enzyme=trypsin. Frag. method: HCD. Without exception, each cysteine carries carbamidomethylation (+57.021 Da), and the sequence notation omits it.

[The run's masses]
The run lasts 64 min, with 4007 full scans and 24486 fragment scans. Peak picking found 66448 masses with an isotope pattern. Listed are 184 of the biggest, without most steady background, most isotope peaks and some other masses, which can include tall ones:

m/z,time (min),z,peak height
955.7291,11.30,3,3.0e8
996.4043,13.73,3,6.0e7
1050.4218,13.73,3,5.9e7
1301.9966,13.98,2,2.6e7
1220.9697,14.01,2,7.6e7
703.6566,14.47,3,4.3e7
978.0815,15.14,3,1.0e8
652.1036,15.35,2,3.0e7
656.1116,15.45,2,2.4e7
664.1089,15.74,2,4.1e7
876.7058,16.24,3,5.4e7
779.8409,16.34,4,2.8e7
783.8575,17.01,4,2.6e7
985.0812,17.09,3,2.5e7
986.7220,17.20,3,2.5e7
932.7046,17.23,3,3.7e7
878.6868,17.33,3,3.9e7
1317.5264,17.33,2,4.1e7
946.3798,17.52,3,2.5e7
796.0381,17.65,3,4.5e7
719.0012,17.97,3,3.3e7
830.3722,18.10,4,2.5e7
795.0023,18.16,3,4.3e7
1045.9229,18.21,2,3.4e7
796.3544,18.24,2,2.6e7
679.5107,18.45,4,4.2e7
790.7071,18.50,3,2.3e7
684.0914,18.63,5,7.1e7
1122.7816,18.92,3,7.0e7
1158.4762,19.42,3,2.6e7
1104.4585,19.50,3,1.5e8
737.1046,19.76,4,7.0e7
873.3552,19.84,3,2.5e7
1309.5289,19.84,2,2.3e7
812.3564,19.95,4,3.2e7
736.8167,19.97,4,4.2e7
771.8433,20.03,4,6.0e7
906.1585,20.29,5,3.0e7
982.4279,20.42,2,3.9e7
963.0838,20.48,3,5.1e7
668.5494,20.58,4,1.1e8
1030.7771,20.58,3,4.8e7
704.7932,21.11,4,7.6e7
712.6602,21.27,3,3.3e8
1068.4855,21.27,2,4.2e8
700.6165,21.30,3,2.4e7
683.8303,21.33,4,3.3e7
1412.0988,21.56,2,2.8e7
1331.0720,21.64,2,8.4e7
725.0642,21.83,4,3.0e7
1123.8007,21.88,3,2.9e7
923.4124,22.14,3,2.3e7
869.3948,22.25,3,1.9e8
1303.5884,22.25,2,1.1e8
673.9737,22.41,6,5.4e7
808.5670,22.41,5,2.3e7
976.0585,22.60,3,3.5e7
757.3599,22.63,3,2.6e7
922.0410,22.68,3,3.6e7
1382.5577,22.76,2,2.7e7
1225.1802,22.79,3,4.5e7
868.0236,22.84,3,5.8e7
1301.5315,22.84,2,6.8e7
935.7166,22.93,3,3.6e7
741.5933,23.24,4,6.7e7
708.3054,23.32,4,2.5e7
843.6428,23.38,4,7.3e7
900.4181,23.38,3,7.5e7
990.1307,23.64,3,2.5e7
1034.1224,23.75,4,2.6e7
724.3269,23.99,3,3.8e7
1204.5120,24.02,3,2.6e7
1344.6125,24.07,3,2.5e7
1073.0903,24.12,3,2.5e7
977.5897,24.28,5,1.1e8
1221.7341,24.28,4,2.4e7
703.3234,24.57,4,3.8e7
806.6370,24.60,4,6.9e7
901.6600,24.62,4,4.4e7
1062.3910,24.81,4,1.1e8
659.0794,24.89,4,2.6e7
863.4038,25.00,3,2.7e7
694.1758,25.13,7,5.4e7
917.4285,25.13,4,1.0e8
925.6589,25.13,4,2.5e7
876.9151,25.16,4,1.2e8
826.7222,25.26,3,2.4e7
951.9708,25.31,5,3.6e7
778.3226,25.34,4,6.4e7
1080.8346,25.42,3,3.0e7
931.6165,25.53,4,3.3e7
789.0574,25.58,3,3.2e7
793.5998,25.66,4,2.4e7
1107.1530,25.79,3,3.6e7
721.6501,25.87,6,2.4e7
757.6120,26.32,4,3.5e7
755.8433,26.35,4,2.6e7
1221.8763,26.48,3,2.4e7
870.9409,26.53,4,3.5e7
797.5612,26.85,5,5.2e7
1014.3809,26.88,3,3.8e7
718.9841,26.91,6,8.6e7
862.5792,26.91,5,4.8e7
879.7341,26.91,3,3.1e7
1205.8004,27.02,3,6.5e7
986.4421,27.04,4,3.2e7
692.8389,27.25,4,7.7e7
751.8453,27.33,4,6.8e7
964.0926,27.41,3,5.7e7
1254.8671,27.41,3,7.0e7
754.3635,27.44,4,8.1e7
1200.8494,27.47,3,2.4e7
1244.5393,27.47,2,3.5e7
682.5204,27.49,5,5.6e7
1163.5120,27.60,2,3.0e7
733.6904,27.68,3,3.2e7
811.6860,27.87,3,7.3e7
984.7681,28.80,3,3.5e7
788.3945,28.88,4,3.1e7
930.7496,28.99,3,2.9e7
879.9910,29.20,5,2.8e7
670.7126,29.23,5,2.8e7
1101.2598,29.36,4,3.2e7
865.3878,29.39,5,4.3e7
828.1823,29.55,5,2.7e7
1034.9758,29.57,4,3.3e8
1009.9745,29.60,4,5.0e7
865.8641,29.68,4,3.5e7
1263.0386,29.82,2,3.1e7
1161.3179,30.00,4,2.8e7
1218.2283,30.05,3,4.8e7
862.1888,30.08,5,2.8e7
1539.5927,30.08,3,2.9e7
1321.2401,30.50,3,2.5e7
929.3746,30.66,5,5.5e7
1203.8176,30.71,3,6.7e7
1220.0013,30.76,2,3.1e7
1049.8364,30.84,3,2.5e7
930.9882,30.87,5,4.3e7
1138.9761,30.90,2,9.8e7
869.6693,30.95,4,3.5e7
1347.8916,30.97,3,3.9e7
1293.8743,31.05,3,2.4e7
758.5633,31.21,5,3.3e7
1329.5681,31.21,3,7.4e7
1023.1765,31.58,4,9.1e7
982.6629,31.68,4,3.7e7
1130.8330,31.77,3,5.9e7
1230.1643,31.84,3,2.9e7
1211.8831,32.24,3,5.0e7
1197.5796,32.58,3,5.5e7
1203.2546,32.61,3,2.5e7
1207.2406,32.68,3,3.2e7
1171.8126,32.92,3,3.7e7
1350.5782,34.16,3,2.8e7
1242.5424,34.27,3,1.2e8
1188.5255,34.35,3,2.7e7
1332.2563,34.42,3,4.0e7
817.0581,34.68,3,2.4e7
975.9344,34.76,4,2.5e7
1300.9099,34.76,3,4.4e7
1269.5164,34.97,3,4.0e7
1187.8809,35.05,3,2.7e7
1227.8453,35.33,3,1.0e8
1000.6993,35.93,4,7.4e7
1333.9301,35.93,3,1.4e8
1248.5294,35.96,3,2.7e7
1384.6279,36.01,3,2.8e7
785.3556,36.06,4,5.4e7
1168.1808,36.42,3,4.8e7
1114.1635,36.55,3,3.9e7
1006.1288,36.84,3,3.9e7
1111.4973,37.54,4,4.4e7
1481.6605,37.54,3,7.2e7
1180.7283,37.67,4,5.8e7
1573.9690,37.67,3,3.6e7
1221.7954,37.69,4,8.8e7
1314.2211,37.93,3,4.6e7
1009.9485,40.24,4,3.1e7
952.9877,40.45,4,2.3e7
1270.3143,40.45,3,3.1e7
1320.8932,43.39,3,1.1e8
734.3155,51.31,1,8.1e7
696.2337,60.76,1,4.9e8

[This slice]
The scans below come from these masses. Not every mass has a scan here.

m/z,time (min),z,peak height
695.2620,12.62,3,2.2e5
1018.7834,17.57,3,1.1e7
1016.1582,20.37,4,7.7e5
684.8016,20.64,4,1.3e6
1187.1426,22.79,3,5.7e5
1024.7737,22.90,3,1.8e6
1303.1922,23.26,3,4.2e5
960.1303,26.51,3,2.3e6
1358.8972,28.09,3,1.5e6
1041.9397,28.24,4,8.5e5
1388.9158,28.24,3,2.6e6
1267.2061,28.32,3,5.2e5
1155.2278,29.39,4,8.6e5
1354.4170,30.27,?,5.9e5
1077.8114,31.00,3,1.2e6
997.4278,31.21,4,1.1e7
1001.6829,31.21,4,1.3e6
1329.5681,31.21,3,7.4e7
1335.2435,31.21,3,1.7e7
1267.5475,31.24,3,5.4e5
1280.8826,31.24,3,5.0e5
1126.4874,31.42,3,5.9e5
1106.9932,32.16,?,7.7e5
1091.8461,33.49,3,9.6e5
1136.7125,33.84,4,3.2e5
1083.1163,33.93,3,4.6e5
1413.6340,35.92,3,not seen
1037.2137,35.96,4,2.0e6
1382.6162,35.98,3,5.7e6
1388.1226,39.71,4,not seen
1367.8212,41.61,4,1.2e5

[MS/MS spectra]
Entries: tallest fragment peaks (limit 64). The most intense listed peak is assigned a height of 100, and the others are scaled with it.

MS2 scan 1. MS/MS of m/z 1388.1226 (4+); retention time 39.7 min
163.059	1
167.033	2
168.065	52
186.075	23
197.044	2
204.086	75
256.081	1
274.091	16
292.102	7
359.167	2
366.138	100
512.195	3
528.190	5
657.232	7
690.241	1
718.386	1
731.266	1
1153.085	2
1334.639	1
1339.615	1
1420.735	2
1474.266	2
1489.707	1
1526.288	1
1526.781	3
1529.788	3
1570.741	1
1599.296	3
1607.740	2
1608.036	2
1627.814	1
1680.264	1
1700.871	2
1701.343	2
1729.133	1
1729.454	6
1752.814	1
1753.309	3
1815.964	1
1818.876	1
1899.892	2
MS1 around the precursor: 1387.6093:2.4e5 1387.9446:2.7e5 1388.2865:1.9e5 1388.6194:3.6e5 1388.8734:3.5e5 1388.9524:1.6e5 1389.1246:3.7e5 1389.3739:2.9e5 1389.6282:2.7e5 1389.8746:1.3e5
Hits: unassigned

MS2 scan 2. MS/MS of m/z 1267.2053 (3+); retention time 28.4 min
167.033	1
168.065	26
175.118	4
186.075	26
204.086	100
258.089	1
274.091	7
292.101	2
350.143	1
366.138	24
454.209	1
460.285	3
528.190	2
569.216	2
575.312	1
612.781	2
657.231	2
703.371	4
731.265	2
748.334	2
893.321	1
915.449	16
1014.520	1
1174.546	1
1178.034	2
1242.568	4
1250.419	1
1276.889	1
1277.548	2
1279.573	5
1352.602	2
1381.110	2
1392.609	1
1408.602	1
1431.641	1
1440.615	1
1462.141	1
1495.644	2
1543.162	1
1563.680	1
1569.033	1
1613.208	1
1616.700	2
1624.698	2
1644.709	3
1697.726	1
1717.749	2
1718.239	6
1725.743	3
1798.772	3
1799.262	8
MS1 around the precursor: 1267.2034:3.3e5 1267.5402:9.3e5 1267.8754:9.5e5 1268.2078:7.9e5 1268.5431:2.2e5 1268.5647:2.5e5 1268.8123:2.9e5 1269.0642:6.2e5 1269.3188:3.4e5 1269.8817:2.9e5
Hits:
1) GLTFQQNASSM(ox)CVPDQDTAIR carrying about 1445 Da of N-glycan of unsettled composition, fairly confident
Peak identities:
167.033	1	none
168.065	26	HexNAc-2H2O
175.118	4	y1
186.075	26	HexNAc-H2O
204.086	100	HexNAc
258.089	1	none
274.091	7	none
292.101	2	none
350.143	1	none
366.138	24	HexHexNAc
454.209	1	none
460.285	3	y4
528.190	2	Hex2HexNAc
569.216	2	none
575.312	1	y5
612.781	2	none
657.231	2	none
703.371	4	y6
731.265	2	none
748.334	2	none
893.321	1	none
915.449	16	y8
1014.520	1	y9
1174.546	1	y10
1178.034	2	Y0 2+
1242.568	4	none
1250.419	1	none
1276.889	1	none
1277.548	2	b12-CH4SO
1279.573	5	Y1 2+
1352.602	2	Y1+Fuc 2+
1381.110	2	Y2 2+
1392.609	1	none
1408.602	1	y12
1431.641	1	y13-CH4SO
1440.615	1	b13
1462.141	1	Y3 2+
1495.644	2	y13
1543.162	1	Y4 2+
1563.680	1	none
1569.033	1	none
1613.208	1	none
1616.700	2	none
1624.698	2	none
1644.709	3	none
1697.726	1	none
1717.749	2	none
1718.239	6	none
1725.743	3	none
1798.772	3	none
1799.262	8	none

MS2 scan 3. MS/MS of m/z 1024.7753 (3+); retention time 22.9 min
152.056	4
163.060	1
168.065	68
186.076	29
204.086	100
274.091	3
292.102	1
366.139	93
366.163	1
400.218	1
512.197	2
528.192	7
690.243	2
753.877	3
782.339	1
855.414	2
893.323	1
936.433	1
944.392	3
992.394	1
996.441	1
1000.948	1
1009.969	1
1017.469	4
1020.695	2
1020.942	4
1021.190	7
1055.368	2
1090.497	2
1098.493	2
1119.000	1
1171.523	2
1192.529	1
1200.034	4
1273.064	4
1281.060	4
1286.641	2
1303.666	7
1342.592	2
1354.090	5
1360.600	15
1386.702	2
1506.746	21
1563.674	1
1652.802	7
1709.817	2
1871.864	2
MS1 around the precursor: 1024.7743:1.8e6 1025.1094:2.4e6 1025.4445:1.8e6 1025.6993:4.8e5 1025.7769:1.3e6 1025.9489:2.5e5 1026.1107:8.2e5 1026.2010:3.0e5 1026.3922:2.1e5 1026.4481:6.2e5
Hits: not identified

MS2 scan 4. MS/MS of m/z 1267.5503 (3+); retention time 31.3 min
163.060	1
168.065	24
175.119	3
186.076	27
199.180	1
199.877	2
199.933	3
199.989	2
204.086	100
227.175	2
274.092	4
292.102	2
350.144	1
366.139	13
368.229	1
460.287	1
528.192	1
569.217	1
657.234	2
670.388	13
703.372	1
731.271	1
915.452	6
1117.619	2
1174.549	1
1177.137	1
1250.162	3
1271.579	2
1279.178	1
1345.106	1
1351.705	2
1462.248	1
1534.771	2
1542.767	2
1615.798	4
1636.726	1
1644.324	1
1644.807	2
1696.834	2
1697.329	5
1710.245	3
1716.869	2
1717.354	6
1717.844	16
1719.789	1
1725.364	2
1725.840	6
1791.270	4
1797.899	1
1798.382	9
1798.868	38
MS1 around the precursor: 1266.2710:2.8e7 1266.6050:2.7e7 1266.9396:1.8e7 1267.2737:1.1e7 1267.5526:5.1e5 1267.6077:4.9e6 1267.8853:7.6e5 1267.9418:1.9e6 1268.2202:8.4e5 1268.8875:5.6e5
Hits: not identified

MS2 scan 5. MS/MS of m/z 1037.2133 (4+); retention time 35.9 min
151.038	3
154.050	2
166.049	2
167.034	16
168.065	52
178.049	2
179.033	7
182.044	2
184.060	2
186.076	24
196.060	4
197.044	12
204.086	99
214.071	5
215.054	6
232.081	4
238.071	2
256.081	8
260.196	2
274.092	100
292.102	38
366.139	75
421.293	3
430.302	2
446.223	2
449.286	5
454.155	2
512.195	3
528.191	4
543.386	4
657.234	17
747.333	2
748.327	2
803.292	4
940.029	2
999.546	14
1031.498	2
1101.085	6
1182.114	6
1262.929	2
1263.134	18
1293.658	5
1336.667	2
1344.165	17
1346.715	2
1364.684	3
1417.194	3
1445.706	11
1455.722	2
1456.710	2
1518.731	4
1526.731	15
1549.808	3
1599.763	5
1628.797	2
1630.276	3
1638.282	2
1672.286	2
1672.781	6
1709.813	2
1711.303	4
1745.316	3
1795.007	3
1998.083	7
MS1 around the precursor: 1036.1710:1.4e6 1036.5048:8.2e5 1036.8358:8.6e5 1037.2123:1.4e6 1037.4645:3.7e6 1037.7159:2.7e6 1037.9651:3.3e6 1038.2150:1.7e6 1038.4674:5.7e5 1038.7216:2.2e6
Hits:
1) VVLHPN(HexNAc4Hex5Fuc1NeuAc2)YSQVDIGLIK, fairly confident
Peak identities:
151.038	3	none
154.050	2	none
166.049	2	none
167.034	16	none
168.065	52	HexNAc-2H2O
178.049	2	none
179.033	7	none
182.044	2	none
184.060	2	none
186.076	24	HexNAc-H2O
196.060	4	none
197.044	12	none
204.086	99	HexNAc
214.071	5	none
215.054	6	none
232.081	4	none
238.071	2	none
256.081	8	none
260.196	2	y2
274.092	100	NeuAc-H2O
292.102	38	NeuAc
366.139	75	HexHexNAc
421.293	3	a4
430.302	2	y4
446.223	2	none
449.286	5	b4
454.155	2	none
512.195	3	HexHexNAcFuc
528.191	4	Hex2HexNAc
543.386	4	y5
657.234	17	HexHexNAcNeuAc
747.333	2	none
748.327	2	none
803.292	4	none
940.029	2	none
999.546	14	Y1 2+
1031.498	2	none
1101.085	6	Y2 2+
1182.114	6	Y3 2+
1262.929	2	none
1263.134	18	Y4 2+
1293.658	5	none
1336.667	2	none
1344.165	17	Y5 2+
1346.715	2	none
1364.684	3	none
1417.194	3	none
1445.706	11	none
1455.722	2	none
1456.710	2	none
1518.731	4	none
1526.731	15	none
1549.808	3	none
1599.763	5	none
1628.797	2	none
1630.276	3	none
1638.282	2	none
1672.286	2	none
1672.781	6	none
1709.813	2	none
1711.303	4	none
1745.316	3	none
1795.007	3	Y0
1998.083	7	Y1

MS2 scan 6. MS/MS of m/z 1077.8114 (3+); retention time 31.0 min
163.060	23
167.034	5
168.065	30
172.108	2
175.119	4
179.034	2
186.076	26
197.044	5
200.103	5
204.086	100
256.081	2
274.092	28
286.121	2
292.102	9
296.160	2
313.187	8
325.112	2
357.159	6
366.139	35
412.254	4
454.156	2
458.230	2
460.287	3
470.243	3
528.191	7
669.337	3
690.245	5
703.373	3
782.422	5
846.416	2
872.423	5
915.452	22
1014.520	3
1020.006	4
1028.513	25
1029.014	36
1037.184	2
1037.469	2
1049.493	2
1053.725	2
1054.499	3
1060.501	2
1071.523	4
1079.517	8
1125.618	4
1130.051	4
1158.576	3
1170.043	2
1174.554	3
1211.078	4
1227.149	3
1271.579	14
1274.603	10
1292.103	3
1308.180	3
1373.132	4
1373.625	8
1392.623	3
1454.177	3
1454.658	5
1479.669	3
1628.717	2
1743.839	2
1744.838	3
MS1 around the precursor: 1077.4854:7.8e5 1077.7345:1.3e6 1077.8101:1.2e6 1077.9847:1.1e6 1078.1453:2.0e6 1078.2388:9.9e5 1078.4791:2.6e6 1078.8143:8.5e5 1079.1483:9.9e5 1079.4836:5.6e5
Hits:
1) GLTFQQNASSMCVPDQDTAIR, glycosylated (about 892 Da of glycan, composition uncertain), fairly confident
Peak identities:
163.060	23	none
167.034	5	none
168.065	30	HexNAc-2H2O
172.108	2	none
175.119	4	y1
179.034	2	none
186.076	26	HexNAc-H2O
197.044	5	none
200.103	5	none
204.086	100	HexNAc
256.081	2	none
274.092	28	none
286.121	2	none
292.102	9	none
296.160	2	none
313.187	8	none
325.112	2	none
357.159	6	internal CVP
366.139	35	HexHexNAc
412.254	4	none
454.156	2	none
458.230	2	y8 2+
460.287	3	y4
470.243	3	none
528.191	7	Hex2HexNAc
669.337	3	none
690.245	5	none
703.373	3	y6
782.422	5	none
846.416	2	none
872.423	5	none
915.452	22	y8
1014.520	3	y9
1020.006	4	none
1028.513	25	none
1029.014	36	none
1037.184	2	none
1037.469	2	none
1049.493	2	none
1053.725	2	none
1054.499	3	none
1060.501	2	none
1071.523	4	none
1079.517	8	none
1125.618	4	none
1130.051	4	none
1158.576	3	none
1170.043	2	Y0 2+
1174.554	3	y10
1211.078	4	none
1227.149	3	none
1271.579	14	Y1 2+
1274.603	10	none
1292.103	3	none
1308.180	3	none
1373.132	4	Y2 2+
1373.625	8	Y2 2+ M+1
1392.623	3	y12
1454.177	3	none
1454.658	5	none
1479.669	3	none
1628.717	2	none
1743.839	2	none
1744.838	3	none

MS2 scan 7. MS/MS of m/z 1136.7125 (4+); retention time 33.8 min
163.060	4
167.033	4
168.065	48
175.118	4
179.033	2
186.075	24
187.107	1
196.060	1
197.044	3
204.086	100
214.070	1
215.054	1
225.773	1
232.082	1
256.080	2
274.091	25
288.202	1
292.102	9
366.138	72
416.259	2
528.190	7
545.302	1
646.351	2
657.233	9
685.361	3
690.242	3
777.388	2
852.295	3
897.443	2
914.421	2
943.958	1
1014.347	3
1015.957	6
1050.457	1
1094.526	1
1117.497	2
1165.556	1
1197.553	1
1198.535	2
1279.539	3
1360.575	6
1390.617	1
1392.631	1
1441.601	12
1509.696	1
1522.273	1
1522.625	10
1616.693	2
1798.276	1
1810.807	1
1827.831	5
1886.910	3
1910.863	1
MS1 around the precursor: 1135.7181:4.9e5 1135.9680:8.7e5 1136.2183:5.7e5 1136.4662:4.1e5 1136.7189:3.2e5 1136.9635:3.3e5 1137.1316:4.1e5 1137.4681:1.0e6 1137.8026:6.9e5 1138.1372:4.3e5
Hits:
1) GTFTDCALANMTEQIR carrying about 2716 Da of N-glycan of unsettled composition, fairly confident
Peak identities:
163.060	4	none
167.033	4	none
168.065	48	HexNAc-2H2O
175.118	4	y1
179.033	2	none
186.075	24	HexNAc-H2O
187.107	1	none
196.060	1	none
197.044	3	none
204.086	100	HexNAc
214.070	1	none
215.054	1	none
225.773	1	none
232.082	1	none
256.080	2	none
274.091	25	NeuAc-H2O
288.202	1	y2
292.102	9	NeuAc
366.138	72	HexHexNAc
416.259	2	y3
528.190	7	Hex2HexNAc
545.302	1	y4
646.351	2	y5
657.233	9	HexHexNAcNeuAc
685.361	3	none
690.242	3	none
777.388	2	y6
852.295	3	none
897.443	2	none
914.421	2	Y0 2+
943.958	1	none
1014.347	3	none
1015.957	6	Y1 2+
1050.457	1	none
1094.526	1	none
1117.497	2	Y2 2+
1165.556	1	none
1197.553	1	none
1198.535	2	Y3 2+
1279.539	3	Y4 2+
1360.575	6	Y5 2+
1390.617	1	none
1392.631	1	none
1441.601	12	none
1509.696	1	none
1522.273	1	none
1522.625	10	b14-H2O
1616.693	2	none
1798.276	1	none
1810.807	1	none
1827.831	5	Y0
1886.910	3	none
1910.863	1	none

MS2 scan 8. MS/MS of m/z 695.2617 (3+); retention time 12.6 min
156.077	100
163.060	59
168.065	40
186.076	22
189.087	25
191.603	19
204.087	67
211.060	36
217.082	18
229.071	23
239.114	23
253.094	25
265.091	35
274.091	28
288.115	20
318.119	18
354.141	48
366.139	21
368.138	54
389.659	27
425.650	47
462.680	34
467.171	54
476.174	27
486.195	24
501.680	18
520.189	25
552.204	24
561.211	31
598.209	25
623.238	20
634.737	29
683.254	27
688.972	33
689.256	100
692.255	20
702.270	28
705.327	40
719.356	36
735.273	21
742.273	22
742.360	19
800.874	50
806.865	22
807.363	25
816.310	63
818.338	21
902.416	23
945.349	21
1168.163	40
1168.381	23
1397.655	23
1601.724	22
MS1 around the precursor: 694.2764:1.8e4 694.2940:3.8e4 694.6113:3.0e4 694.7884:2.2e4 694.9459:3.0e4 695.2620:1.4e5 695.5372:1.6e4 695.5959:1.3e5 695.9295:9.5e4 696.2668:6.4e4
Hits:
1) DTHEDHDTSTENTDESNH, confident
Peak identities:
156.077	100	y1
163.060	59	none
168.065	40	none
186.076	22	none
189.087	25	a2
191.603	19	none
204.087	67	none
211.060	36	none
217.082	18	b2
229.071	23	none
239.114	23	internal TH
253.094	25	y2-NH3
265.091	35	none
274.091	28	none
288.115	20	none
318.119	18	none
354.141	48	b3
366.139	21	none
368.138	54	b6 2+
389.659	27	none
425.650	47	b7 2+
462.680	34	none
467.171	54	b8-H2O 2+
476.174	27	b8 2+
486.195	24	y4
501.680	18	none
520.189	25	none
552.204	24	none
561.211	31	b10-H2O 2+
598.209	25	b5
623.238	20	y16 3+
634.737	29	b11 2+
683.254	27	none
688.972	33	none
689.256	100	prec-H2O 3+
692.255	20	none
702.270	28	y6
705.327	40	none
719.356	36	none
735.273	21	b6
742.273	22	b13 2+
742.360	19	none
800.874	50	none
806.865	22	none
807.363	25	none
816.310	63	y7
818.338	21	none
902.416	23	none
945.349	21	y8
1168.163	40	none
1168.381	23	none
1397.655	23	none
1601.724	22	none

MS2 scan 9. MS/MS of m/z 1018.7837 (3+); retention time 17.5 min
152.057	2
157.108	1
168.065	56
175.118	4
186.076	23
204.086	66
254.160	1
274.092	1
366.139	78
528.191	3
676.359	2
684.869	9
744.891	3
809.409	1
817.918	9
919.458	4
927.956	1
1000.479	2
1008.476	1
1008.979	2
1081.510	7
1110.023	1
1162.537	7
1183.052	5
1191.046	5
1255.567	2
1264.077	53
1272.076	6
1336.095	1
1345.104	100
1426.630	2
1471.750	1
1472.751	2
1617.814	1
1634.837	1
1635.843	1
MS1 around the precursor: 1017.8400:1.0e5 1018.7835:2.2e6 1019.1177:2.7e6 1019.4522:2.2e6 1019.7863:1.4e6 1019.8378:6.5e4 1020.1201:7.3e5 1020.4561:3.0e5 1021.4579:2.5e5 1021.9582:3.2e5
Hits: none found

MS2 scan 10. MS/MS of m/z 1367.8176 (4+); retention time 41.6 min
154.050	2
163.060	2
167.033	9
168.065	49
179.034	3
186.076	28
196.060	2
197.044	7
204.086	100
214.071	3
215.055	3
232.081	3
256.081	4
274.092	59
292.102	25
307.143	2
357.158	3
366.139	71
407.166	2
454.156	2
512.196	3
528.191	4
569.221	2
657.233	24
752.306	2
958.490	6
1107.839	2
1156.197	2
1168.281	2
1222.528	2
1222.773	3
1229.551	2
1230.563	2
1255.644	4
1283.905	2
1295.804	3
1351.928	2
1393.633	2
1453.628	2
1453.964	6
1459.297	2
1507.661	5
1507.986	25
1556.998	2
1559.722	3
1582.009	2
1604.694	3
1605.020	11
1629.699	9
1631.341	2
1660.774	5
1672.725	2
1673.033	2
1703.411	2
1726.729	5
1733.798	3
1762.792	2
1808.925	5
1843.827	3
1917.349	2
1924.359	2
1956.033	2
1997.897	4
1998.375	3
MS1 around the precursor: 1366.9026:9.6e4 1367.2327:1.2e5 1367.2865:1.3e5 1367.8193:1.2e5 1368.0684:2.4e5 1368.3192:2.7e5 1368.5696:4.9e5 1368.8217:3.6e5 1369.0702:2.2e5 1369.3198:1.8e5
Hits: no peptide assigned

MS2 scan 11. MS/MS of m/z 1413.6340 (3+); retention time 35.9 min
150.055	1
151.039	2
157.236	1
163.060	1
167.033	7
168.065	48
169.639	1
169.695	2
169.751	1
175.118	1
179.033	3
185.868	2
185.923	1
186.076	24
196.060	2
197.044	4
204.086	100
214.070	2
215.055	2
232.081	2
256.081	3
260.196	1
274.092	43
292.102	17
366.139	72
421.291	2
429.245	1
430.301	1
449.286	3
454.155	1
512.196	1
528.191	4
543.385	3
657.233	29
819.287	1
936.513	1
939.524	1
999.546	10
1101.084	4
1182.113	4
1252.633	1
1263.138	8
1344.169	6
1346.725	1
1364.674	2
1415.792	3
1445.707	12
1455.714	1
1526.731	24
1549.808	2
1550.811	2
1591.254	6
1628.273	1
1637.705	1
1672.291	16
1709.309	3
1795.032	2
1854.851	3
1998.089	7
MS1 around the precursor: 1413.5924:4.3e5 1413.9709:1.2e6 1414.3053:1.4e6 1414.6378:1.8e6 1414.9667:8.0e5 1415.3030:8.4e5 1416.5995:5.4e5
Hits:
1) VVLHPNYSQVDIGLIK with an N-glycan of about 2442 Da, composition not settled, taking the precursor as the M+2 isotope peak, fairly confident
Peak identities:
150.055	1	none
151.039	2	none
157.236	1	none
163.060	1	none
167.033	7	none
168.065	48	HexNAc-2H2O
169.639	1	none
169.695	2	none
169.751	1	none
175.118	1	none
179.033	3	none
185.868	2	none
185.923	1	none
186.076	24	HexNAc-H2O
196.060	2	none
197.044	4	none
204.086	100	HexNAc
214.070	2	none
215.055	2	none
232.081	2	none
256.081	3	none
260.196	1	y2
274.092	43	none
292.102	17	none
366.139	72	HexHexNAc
421.291	2	a4
429.245	1	none
430.301	1	y4
449.286	3	b4
454.155	1	none
512.196	1	HexHexNAcFuc
528.191	4	Hex2HexNAc
543.385	3	y5
657.233	29	none
819.287	1	none
936.513	1	none
939.524	1	none
999.546	10	Y1 2+
1101.084	4	Y2 2+
1182.113	4	Y3 2+
1252.633	1	b11
1263.138	8	Y4 2+
1344.169	6	Y5 2+
1346.725	1	y12
1364.674	2	none
1415.792	3	none
1445.707	12	none
1455.714	1	none
1526.731	24	none
1549.808	2	none
1550.811	2	none
1591.254	6	none
1628.273	1	none
1637.705	1	none
1672.291	16	none
1709.309	3	none
1795.032	2	none
1854.851	3	none
1998.089	7	Y1

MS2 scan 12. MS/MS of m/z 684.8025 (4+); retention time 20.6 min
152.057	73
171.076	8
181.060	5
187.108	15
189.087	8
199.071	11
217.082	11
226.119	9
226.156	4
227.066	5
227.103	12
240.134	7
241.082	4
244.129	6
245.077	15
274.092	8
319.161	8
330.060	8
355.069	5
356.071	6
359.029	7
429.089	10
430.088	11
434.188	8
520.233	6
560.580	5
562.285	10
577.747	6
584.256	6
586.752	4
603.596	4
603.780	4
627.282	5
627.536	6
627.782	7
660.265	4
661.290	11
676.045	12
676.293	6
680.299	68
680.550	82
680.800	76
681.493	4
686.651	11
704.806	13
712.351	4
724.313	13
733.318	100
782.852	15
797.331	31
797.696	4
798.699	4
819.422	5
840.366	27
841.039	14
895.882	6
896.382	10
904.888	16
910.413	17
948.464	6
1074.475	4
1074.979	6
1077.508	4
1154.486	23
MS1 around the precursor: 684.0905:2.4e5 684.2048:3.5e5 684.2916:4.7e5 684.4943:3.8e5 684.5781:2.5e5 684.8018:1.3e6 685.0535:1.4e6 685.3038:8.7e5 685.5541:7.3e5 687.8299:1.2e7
Hits:
1) ESEDKPEIEDVGSDEEEEKKDGDK, confident
Peak identities:
152.057	73	none
171.076	8	none
181.060	5	none
187.108	15	none
189.087	8	a2
199.071	11	b2-H2O
217.082	11	b2
226.119	9	none
226.156	4	internal KP
227.066	5	internal ED-H2O
227.103	12	internal PE
240.134	7	none
241.082	4	none
244.129	6	y2-H2O
245.077	15	internal ED
274.092	8	none
319.161	8	y3
330.060	8	none
355.069	5	none
356.071	6	none
359.029	7	none
429.089	10	none
430.088	11	none
434.188	8	y4
520.233	6	b9-H2O 2+
560.580	5	y15 3+
562.285	10	y5
577.747	6	b10-H2O 2+
584.256	6	internal PEIED
586.752	4	b10 2+
603.596	4	y16 3+
603.780	4	y10 2+
627.282	5	b11-H2O 2+
627.536	6	none
627.782	7	none
660.265	4	none
661.290	11	y11 2+
676.045	12	none
676.293	6	none
680.299	68	prec-H2O 4+
680.550	82	prec-NH3 4+
680.800	76	prec-NH3 4+ M+1
681.493	4	none
686.651	11	none
704.806	13	y12 2+
712.351	4	none
724.313	13	y13-H2O 2+
733.318	100	y13 2+
782.852	15	y14 2+
797.331	31	b7-H2O
797.696	4	y21 3+
798.699	4	none
819.422	5	y7
840.366	27	y15 2+
841.039	14	none
895.882	6	y16-H2O 2+
896.382	10	y16-NH3 2+
904.888	16	y16 2+
910.413	17	b8-H2O
948.464	6	y8
1074.475	4	y19 2+
1074.979	6	y19 2+ M+1
1077.508	4	y9
1154.486	23	b10-H2O

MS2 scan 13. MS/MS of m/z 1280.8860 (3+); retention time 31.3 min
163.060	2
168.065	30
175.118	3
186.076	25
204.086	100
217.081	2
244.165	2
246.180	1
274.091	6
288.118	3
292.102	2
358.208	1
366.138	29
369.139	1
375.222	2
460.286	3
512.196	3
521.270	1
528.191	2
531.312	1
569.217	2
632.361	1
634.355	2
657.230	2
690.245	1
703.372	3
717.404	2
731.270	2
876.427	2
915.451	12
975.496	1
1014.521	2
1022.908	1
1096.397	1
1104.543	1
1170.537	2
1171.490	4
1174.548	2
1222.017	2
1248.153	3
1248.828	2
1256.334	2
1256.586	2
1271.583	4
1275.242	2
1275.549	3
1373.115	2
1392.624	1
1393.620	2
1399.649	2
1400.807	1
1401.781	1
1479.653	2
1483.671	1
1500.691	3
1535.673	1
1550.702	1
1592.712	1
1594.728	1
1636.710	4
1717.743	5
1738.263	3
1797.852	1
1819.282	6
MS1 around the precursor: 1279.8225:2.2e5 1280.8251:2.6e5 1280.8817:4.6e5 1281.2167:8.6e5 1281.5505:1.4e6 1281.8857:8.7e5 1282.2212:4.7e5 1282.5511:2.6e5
Hits:
1) GLTFQQNASSMCVPDQDTAIR carrying about 1502 Da of N-glycan of unsettled composition, fairly confident
Peak identities:
163.060	2	none
168.065	30	HexNAc-2H2O
175.118	3	y1
186.076	25	HexNAc-H2O
204.086	100	HexNAc
217.081	2	internal DT
244.165	2	a3
246.180	1	none
274.091	6	none
288.118	3	internal DTA
292.102	2	none
358.208	1	none
366.138	29	HexHexNAc
369.139	1	none
375.222	2	none
460.286	3	y4
512.196	3	none
521.270	1	none
528.191	2	Hex2HexNAc
531.312	1	none
569.217	2	none
632.361	1	none
634.355	2	none
657.230	2	none
690.245	1	none
703.372	3	y6
717.404	2	none
731.270	2	none
876.427	2	none
915.451	12	y8
975.496	1	none
1014.521	2	y9
1022.908	1	none
1096.397	1	none
1104.543	1	none
1170.537	2	none
1171.490	4	none
1174.548	2	y10
1222.017	2	none
1248.153	3	none
1248.828	2	none
1256.334	2	none
1256.586	2	none
1271.583	4	Y1 2+
1275.242	2	none
1275.549	3	none
1373.115	2	Y2 2+
1392.624	1	y12
1393.620	2	y12 M+1
1399.649	2	none
1400.807	1	none
1401.781	1	none
1479.653	2	y13
1483.671	1	none
1500.691	3	none
1535.673	1	none
1550.702	1	y14
1592.712	1	none
1594.728	1	none
1636.710	4	b15
1717.743	5	none
1738.263	3	none
1797.852	1	none
1819.282	6	none

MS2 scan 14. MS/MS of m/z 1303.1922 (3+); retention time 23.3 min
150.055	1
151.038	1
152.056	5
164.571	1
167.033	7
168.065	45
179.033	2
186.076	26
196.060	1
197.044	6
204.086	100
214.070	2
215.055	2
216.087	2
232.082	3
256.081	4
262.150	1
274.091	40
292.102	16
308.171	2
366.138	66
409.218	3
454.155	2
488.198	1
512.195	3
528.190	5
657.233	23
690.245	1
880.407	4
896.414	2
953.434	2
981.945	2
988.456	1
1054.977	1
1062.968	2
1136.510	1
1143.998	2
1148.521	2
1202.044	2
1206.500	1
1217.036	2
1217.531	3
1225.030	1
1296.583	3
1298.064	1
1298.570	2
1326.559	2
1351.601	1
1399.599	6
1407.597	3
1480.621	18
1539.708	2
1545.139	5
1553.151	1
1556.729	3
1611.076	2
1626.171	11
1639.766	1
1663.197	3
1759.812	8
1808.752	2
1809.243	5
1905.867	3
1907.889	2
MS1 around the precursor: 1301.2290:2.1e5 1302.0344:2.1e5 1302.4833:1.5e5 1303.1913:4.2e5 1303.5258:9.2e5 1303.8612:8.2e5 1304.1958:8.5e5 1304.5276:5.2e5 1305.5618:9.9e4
Hits:
1) VAHTPSSTDWVDN(HexNAc4Hex5Fuc1NeuAc2)K, fairly confident
Peak identities:
150.055	1	none
151.038	1	none
152.056	5	none
164.571	1	none
167.033	7	none
168.065	45	HexNAc-2H2O
179.033	2	none
186.076	26	HexNAc-H2O
196.060	1	none
197.044	6	none
204.086	100	HexNAc
214.070	2	none
215.055	2	none
216.087	2	none
232.082	3	none
256.081	4	none
262.150	1	none
274.091	40	NeuAc-H2O
292.102	16	NeuAc
308.171	2	b3
366.138	66	HexHexNAc
409.218	3	b4
454.155	2	none
488.198	1	internal PSSTD
512.195	3	HexHexNAcFuc
528.190	5	Hex2HexNAc
657.233	23	HexHexNAcNeuAc
690.245	1	none
880.407	4	Y1 2+
896.414	2	b9
953.434	2	Y1+Fuc 2+
981.945	2	Y2 2+
988.456	1	none
1054.977	1	Y2+Fuc 2+
1062.968	2	Y3 2+
1136.510	1	none
1143.998	2	Y4 2+
1148.521	2	y10
1202.044	2	none
1206.500	1	none
1217.036	2	none
1217.531	3	none
1225.030	1	Y5 2+
1296.583	3	b12
1298.064	1	none
1298.570	2	none
1326.559	2	none
1351.601	1	none
1399.599	6	none
1407.597	3	none
1480.621	18	none
1539.708	2	none
1545.139	5	none
1553.151	1	none
1556.729	3	Y0
1611.076	2	none
1626.171	11	none
1639.766	1	none
1663.197	3	none
1759.812	8	Y1
1808.752	2	none
1809.243	5	none
1905.867	3	Y1+Fuc
1907.889	2	none

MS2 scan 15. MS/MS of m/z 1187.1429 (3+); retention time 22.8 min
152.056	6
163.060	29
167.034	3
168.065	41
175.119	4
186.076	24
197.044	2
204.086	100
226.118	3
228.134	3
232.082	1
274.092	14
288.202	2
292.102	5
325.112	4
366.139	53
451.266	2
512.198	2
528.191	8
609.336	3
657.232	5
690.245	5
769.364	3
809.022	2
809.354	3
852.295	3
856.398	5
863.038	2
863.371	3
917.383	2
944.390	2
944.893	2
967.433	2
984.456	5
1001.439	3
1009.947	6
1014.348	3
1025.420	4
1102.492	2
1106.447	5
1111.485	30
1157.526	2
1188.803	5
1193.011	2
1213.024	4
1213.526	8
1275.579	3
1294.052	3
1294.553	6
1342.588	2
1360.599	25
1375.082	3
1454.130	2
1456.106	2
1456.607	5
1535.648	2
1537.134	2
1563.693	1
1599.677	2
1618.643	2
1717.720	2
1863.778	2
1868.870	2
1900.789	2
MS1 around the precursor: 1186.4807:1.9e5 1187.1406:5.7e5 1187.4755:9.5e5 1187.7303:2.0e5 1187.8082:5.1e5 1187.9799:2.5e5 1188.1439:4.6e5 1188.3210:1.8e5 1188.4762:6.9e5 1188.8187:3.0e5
Hits:
1) VQEGNESYQQSCGTYLR with an N-glycan of about 1541 Da, composition not settled, fairly confident
Peak identities:
152.056	6	none
163.060	29	none
167.034	3	none
168.065	41	HexNAc-2H2O
175.119	4	y1
186.076	24	HexNAc-H2O
197.044	2	none
204.086	100	HexNAc
226.118	3	none
228.134	3	b2
232.082	1	none
274.092	14	none
288.202	2	y2
292.102	5	none
325.112	4	none
366.139	53	HexHexNAc
451.266	2	y3
512.198	2	none
528.191	8	Hex2HexNAc
609.336	3	y5
657.232	5	none
690.245	5	none
769.364	3	y6
809.022	2	Y2 3+
809.354	3	Y2 3+ M+1
852.295	3	none
856.398	5	y7
863.038	2	Y3 3+
863.371	3	Y3 3+ M+1
917.383	2	none
944.390	2	none
944.893	2	none
967.433	2	y8-NH3
984.456	5	y8
1001.439	3	none
1009.947	6	Y0 2+
1014.348	3	none
1025.420	4	none
1102.492	2	none
1106.447	5	none
1111.485	30	Y1 2+
1157.526	2	none
1188.803	5	none
1193.011	2	none
1213.024	4	Y2 2+
1213.526	8	Y2 2+ M+1
1275.579	3	y10
1294.052	3	Y3 2+
1294.553	6	Y3 2+ M+1
1342.588	2	none
1360.599	25	none
1375.082	3	Y4 2+
1454.130	2	none
1456.106	2	Y5 2+
1456.607	5	Y5 2+ M+1
1535.648	2	none
1537.134	2	none
1563.693	1	none
1599.677	2	none
1618.643	2	none
1717.720	2	none
1863.778	2	none
1868.870	2	none
1900.789	2	none

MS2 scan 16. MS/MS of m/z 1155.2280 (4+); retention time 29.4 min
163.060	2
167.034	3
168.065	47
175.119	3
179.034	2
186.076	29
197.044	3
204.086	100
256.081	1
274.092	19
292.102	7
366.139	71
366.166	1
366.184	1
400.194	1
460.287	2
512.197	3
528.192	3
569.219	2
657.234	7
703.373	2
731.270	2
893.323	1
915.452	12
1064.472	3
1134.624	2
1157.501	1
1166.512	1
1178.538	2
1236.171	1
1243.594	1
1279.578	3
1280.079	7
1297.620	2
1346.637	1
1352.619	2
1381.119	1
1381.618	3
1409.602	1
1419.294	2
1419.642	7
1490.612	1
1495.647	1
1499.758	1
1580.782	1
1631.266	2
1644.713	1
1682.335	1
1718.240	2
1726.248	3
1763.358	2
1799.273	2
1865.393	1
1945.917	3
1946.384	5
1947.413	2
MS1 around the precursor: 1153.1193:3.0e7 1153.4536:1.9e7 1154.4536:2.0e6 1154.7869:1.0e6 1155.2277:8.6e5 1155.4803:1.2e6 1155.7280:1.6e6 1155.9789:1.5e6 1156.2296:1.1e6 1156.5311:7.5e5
Hits:
1) GLTFQQN(HexNAc5Hex5Fuc1NeuAc1)ASSM(ox)CVPDQDTAIR, fairly confident
Peak identities:
163.060	2	none
167.034	3	none
168.065	47	HexNAc-2H2O
175.119	3	y1
179.034	2	none
186.076	29	HexNAc-H2O
197.044	3	none
204.086	100	HexNAc
256.081	1	none
274.092	19	NeuAc-H2O
292.102	7	NeuAc
366.139	71	HexHexNAc
366.166	1	none
366.184	1	none
400.194	1	none
460.287	2	y4
512.197	3	HexHexNAcFuc
528.192	3	Hex2HexNAc
569.219	2	none
657.234	7	HexHexNAcNeuAc
703.373	2	y6
731.270	2	none
893.323	1	none
915.452	12	y8
1064.472	3	none
1134.624	2	none
1157.501	1	none
1166.512	1	none
1178.538	2	none
1236.171	1	none
1243.594	1	none
1279.578	3	Y1 2+
1280.079	7	Y1 2+ M+1
1297.620	2	none
1346.637	1	none
1352.619	2	none
1381.119	1	Y2 2+
1381.618	3	Y2 2+ M+1
1409.602	1	none
1419.294	2	none
1419.642	7	none
1490.612	1	none
1495.647	1	y13
1499.758	1	none
1580.782	1	none
1631.266	2	none
1644.713	1	none
1682.335	1	none
1718.240	2	none
1726.248	3	none
1763.358	2	none
1799.273	2	none
1865.393	1	none
1945.917	3	none
1946.384	5	none
1947.413	2	none

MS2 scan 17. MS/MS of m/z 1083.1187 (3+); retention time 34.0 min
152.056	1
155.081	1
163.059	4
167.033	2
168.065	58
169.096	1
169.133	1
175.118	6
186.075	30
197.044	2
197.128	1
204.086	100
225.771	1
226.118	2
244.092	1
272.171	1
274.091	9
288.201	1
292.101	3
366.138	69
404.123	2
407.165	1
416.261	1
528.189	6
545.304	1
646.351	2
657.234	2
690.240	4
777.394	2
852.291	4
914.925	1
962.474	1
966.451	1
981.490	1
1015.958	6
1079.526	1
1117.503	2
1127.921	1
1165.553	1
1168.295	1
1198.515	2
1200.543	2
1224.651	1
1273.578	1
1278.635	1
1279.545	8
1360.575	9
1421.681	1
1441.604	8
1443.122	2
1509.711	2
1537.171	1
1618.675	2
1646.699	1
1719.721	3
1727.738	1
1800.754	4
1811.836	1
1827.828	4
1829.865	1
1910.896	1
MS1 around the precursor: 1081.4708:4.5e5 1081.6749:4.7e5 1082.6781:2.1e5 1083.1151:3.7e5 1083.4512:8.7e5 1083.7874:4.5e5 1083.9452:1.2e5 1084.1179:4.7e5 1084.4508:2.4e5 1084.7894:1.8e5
Hits:
1) GTFTDCALANMTEQIR plus an N-glycan near 1420 Da; its composition is open, fairly confident
Peak identities:
152.056	1	none
155.081	1	none
163.059	4	none
167.033	2	none
168.065	58	HexNAc-2H2O
169.096	1	none
169.133	1	none
175.118	6	y1
186.075	30	HexNAc-H2O
197.044	2	none
197.128	1	none
204.086	100	HexNAc
225.771	1	none
226.118	2	none
244.092	1	none
272.171	1	none
274.091	9	none
288.201	1	y2
292.101	3	none
366.138	69	HexHexNAc
404.123	2	none
407.165	1	none
416.261	1	y3
528.189	6	Hex2HexNAc
545.304	1	y4
646.351	2	y5
657.234	2	none
690.240	4	none
777.394	2	y6
852.291	4	none
914.925	1	none
962.474	1	y8
966.451	1	none
981.490	1	none
1015.958	6	Y1 2+
1079.526	1	none
1117.503	2	Y2 2+
1127.921	1	none
1165.553	1	none
1168.295	1	none
1198.515	2	Y3 2+
1200.543	2	none
1224.651	1	none
1273.578	1	none
1278.635	1	none
1279.545	8	Y4 2+
1360.575	9	Y5 2+
1421.681	1	none
1441.604	8	none
1443.122	2	none
1509.711	2	none
1537.171	1	none
1618.675	2	none
1646.699	1	none
1719.721	3	none
1727.738	1	none
1800.754	4	none
1811.836	1	none
1827.828	4	Y0
1829.865	1	none
1910.896	1	none

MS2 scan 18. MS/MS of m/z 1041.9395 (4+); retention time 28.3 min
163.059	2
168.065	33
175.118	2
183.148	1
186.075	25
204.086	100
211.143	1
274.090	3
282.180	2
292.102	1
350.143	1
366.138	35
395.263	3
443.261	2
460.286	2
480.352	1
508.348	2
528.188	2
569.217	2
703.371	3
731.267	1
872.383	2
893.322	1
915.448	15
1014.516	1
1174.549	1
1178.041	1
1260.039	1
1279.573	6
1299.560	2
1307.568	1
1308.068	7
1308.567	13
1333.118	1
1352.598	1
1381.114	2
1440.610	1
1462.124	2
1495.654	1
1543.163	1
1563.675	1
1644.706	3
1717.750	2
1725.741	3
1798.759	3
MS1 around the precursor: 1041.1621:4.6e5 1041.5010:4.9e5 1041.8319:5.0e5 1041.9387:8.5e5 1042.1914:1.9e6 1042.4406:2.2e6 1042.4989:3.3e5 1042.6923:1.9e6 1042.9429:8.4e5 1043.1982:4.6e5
Hits:
1) GLTFQQNASSM(ox)CVPDQDTAIR, glycosylated (about 1810 Da of glycan, composition uncertain), fairly confident
Peak identities:
163.059	2	none
168.065	33	HexNAc-2H2O
175.118	2	y1
183.148	1	none
186.075	25	HexNAc-H2O
204.086	100	HexNAc
211.143	1	none
274.090	3	none
282.180	2	none
292.102	1	none
350.143	1	none
366.138	35	HexHexNAc
395.263	3	none
443.261	2	y4-NH3
460.286	2	y4
480.352	1	none
508.348	2	none
528.188	2	Hex2HexNAc
569.217	2	none
703.371	3	y6
731.267	1	none
872.383	2	none
893.322	1	none
915.448	15	y8
1014.516	1	y9
1174.549	1	y10
1178.041	1	Y0 2+
1260.039	1	none
1279.573	6	Y1 2+
1299.560	2	none
1307.568	1	none
1308.068	7	none
1308.567	13	none
1333.118	1	none
1352.598	1	Y1+Fuc 2+
1381.114	2	Y2 2+
1440.610	1	b13
1462.124	2	none
1495.654	1	y13
1543.163	1	Y4 2+
1563.675	1	none
1644.706	3	none
1717.750	2	none
1725.741	3	none
1798.759	3	none

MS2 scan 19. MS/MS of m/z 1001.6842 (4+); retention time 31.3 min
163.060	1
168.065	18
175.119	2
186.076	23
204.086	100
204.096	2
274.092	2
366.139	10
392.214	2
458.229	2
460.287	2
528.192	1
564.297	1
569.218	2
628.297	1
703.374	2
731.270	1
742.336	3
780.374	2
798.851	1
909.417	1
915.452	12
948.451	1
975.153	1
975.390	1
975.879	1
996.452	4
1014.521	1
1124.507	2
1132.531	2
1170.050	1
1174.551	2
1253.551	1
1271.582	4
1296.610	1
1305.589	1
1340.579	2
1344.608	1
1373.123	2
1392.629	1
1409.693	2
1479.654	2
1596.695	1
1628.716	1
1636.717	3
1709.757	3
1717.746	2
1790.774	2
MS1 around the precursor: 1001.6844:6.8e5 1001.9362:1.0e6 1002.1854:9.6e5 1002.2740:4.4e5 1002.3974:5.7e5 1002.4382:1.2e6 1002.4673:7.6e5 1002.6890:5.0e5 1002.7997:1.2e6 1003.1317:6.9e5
Hits:
1) GLTFQQNASSMCVPDQDTAIR carrying about 1664 Da of N-glycan of unsettled composition, taking the precursor as the M+1 isotope peak, fairly confident
Peak identities:
163.060	1	none
168.065	18	HexNAc-2H2O
175.119	2	y1
186.076	23	HexNAc-H2O
204.086	100	HexNAc
204.096	2	none
274.092	2	none
366.139	10	HexHexNAc
392.214	2	none
458.229	2	y8 2+
460.287	2	y4
528.192	1	Hex2HexNAc
564.297	1	none
569.218	2	none
628.297	1	none
703.374	2	y6
731.270	1	none
742.336	3	none
780.374	2	none
798.851	1	none
909.417	1	none
915.452	12	y8
948.451	1	none
975.153	1	none
975.390	1	none
975.879	1	none
996.452	4	none
1014.521	1	y9
1124.507	2	none
1132.531	2	y20-H2O 2+
1170.050	1	Y0 2+
1174.551	2	y10
1253.551	1	none
1271.582	4	Y1 2+
1296.610	1	none
1305.589	1	y11
1340.579	2	none
1344.608	1	none
1373.123	2	Y2 2+
1392.629	1	y12
1409.693	2	none
1479.654	2	y13
1596.695	1	none
1628.716	1	none
1636.717	3	b15
1709.757	3	none
1717.746	2	none
1790.774	2	none

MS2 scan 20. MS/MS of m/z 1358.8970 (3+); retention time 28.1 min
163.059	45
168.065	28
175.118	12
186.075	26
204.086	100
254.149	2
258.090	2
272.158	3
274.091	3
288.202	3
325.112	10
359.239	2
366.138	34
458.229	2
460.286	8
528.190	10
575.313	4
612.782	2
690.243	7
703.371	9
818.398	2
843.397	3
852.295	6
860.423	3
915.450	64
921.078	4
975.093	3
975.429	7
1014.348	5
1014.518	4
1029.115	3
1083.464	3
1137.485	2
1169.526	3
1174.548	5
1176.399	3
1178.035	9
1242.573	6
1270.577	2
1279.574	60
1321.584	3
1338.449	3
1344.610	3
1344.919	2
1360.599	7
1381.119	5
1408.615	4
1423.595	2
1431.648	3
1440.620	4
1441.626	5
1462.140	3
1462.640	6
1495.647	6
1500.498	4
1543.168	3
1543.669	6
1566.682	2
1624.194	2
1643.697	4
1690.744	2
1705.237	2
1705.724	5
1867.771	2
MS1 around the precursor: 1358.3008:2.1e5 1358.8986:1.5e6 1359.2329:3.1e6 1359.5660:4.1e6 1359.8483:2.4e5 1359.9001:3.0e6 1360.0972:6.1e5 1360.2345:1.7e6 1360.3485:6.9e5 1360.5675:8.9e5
Hits: unknown

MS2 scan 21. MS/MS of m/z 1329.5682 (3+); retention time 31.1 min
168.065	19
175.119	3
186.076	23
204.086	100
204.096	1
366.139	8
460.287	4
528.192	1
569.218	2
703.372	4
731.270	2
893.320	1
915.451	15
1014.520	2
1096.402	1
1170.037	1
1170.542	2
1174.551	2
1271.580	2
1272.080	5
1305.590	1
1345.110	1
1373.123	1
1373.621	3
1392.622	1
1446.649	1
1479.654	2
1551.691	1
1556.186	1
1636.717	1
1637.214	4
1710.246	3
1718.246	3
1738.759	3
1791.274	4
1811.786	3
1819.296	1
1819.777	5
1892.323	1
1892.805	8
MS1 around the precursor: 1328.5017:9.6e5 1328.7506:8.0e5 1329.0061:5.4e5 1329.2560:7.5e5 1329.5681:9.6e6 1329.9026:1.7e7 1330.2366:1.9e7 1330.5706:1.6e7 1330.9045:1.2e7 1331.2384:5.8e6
Hits:
1) GLTFQQNASSMCVPDQDTAIR plus an N-glycan near 1648 Da; its composition is open, fairly confident
Peak identities:
168.065	19	HexNAc-2H2O
175.119	3	y1
186.076	23	HexNAc-H2O
204.086	100	HexNAc
204.096	1	none
366.139	8	HexHexNAc
460.287	4	y4
528.192	1	Hex2HexNAc
569.218	2	none
703.372	4	y6
731.270	2	none
893.320	1	none
915.451	15	y8
1014.520	2	y9
1096.402	1	none
1170.037	1	Y0 2+
1170.542	2	Y0 2+ M+1
1174.551	2	y10
1271.580	2	Y1 2+
1272.080	5	Y1 2+ M+1
1305.590	1	y11
1345.110	1	none
1373.123	1	Y2 2+
1373.621	3	Y2 2+ M+1
1392.622	1	y12
1446.649	1	none
1479.654	2	y13
1551.691	1	none
1556.186	1	none
1636.717	1	b15
1637.214	4	none
1710.246	3	none
1718.246	3	none
1738.759	3	none
1791.274	4	none
1811.786	3	none
1819.296	1	none
1819.777	5	none
1892.323	1	none
1892.805	8	none

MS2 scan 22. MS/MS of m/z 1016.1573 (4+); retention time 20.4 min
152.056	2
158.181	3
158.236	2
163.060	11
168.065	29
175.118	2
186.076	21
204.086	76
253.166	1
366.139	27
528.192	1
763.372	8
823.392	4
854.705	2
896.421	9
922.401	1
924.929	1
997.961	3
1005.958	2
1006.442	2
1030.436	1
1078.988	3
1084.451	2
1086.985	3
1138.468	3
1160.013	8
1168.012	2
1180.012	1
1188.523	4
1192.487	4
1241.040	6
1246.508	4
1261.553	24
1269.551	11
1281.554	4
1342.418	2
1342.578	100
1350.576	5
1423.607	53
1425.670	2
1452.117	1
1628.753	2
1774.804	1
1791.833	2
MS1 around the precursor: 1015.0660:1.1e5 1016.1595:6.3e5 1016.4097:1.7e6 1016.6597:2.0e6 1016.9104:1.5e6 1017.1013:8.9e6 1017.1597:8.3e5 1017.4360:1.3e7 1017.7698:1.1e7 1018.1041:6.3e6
Hits: unidentified

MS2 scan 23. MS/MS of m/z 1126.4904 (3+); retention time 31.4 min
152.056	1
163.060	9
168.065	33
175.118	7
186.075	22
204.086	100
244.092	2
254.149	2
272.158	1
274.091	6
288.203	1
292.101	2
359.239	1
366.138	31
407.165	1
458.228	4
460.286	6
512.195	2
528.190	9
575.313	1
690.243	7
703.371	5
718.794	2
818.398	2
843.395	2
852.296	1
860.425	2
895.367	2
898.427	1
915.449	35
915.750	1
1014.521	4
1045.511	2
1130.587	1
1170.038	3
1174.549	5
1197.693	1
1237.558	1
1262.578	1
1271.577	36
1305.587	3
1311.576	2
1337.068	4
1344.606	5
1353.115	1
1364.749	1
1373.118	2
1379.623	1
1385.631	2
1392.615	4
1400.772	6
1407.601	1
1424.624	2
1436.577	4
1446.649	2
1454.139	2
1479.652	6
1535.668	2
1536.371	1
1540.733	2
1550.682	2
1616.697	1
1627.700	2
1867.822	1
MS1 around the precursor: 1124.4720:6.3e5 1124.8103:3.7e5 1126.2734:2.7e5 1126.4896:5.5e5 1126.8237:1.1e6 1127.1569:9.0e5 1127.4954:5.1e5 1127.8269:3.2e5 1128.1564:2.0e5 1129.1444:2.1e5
Hits:
1) GLTFQQNASSMCVPDQDTAIR carrying about 1038 Da of N-glycan of unsettled composition, fairly confident
Peak identities:
152.056	1	none
163.060	9	none
168.065	33	HexNAc-2H2O
175.118	7	y1
186.075	22	HexNAc-H2O
204.086	100	HexNAc
244.092	2	internal DQ
254.149	2	b3-H2O
272.158	1	b3
274.091	6	none
288.203	1	y2
292.101	2	none
359.239	1	y3
366.138	31	HexHexNAc
407.165	1	none
458.228	4	y8 2+
460.286	6	y4
512.195	2	HexHexNAcFuc
528.190	9	Hex2HexNAc
575.313	1	y5
690.243	7	none
703.371	5	y6
718.794	2	none
818.398	2	y7
843.395	2	b8-NH3
852.296	1	none
860.425	2	b8
895.367	2	none
898.427	1	y8-NH3
915.449	35	y8
915.750	1	Y2 3+
1014.521	4	y9
1045.511	2	none
1130.587	1	none
1170.038	3	Y0 2+
1174.549	5	y10
1197.693	1	none
1237.558	1	none
1262.578	1	none
1271.577	36	Y1 2+
1305.587	3	y11
1311.576	2	none
1337.068	4	none
1344.606	5	Y1+Fuc 2+
1353.115	1	none
1364.749	1	none
1373.118	2	Y2 2+
1379.623	1	none
1385.631	2	none
1392.615	4	y12
1400.772	6	none
1407.601	1	b13-NH3
1424.624	2	b13
1436.577	4	none
1446.649	2	none
1454.139	2	Y3 2+
1479.652	6	y13
1535.668	2	none
1536.371	1	none
1540.733	2	none
1550.682	2	y14
1616.697	1	none
1627.700	2	none
1867.822	1	none

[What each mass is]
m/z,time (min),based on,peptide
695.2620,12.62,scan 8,DTHEDHDTSTENTDESNH
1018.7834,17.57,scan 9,not assigned
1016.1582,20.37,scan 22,not assigned
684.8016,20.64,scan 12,ESEDKPEIEDVGSDEEEEKKDGDK
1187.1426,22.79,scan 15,VQEGNESYQQSCGTYLR carrying about 1541 Da of N-glycan of unsettled composition
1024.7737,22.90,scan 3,not assigned
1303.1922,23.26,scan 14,VAHTPSSTDWVDN(HexNAc4Hex5Fuc1NeuAc2)K
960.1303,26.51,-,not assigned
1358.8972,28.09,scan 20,not assigned
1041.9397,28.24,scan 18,GLTFQQNASSM(ox)CVPDQDTAIR plus an N-glycan near 1810 Da; its composition is open
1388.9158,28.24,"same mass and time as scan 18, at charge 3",GLTFQQNASSM(ox)CVPDQDTAIR plus an N-glycan near 1810 Da; its composition is open
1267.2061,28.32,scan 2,GLTFQQNASSM(ox)CVPDQDTAIR plus an N-glycan near 1445 Da; its composition is open
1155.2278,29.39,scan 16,GLTFQQN(HexNAc5Hex5Fuc1NeuAc1)ASSM(ox)CVPDQDTAIR
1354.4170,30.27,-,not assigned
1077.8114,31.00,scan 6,GLTFQQNASSMCVPDQDTAIR carrying about 892 Da of N-glycan of unsettled composition
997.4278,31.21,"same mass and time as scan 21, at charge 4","GLTFQQNASSMCVPDQDTAIR with an N-glycan of about 1648 Da, composition not settled"
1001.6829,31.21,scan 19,"GLTFQQNASSMCVPDQDTAIR, glycosylated (about 1664 Da of glycan, composition uncertain), taking the precursor as the M+1 isotope peak"
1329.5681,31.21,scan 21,GLTFQQNASSMCVPDQDTAIR plus an N-glycan near 1648 Da; its composition is open
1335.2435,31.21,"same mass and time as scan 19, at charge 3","GLTFQQNASSMCVPDQDTAIR, glycosylated (about 1664 Da of glycan, composition uncertain), taking the precursor as the M+1 isotope peak"
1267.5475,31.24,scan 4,not assigned
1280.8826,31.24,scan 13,"GLTFQQNASSMCVPDQDTAIR, glycosylated (about 1502 Da of glycan, composition uncertain)"
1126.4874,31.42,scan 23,GLTFQQNASSMCVPDQDTAIR plus an N-glycan near 1038 Da; its composition is open
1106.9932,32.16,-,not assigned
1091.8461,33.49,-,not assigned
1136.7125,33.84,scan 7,GTFTDCALANMTEQIR plus an N-glycan near 2716 Da; its composition is open
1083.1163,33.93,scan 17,GTFTDCALANMTEQIR carrying about 1420 Da of N-glycan of unsettled composition
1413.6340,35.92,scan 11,"VVLHPNYSQVDIGLIK, glycosylated (about 2442 Da of glycan, composition uncertain), taking the precursor as the M+2 isotope peak"
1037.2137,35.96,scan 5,VVLHPN(HexNAc4Hex5Fuc1NeuAc2)YSQVDIGLIK
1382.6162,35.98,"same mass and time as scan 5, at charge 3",VVLHPN(HexNAc4Hex5Fuc1NeuAc2)YSQVDIGLIK
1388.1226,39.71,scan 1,not assigned
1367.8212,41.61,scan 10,not assigned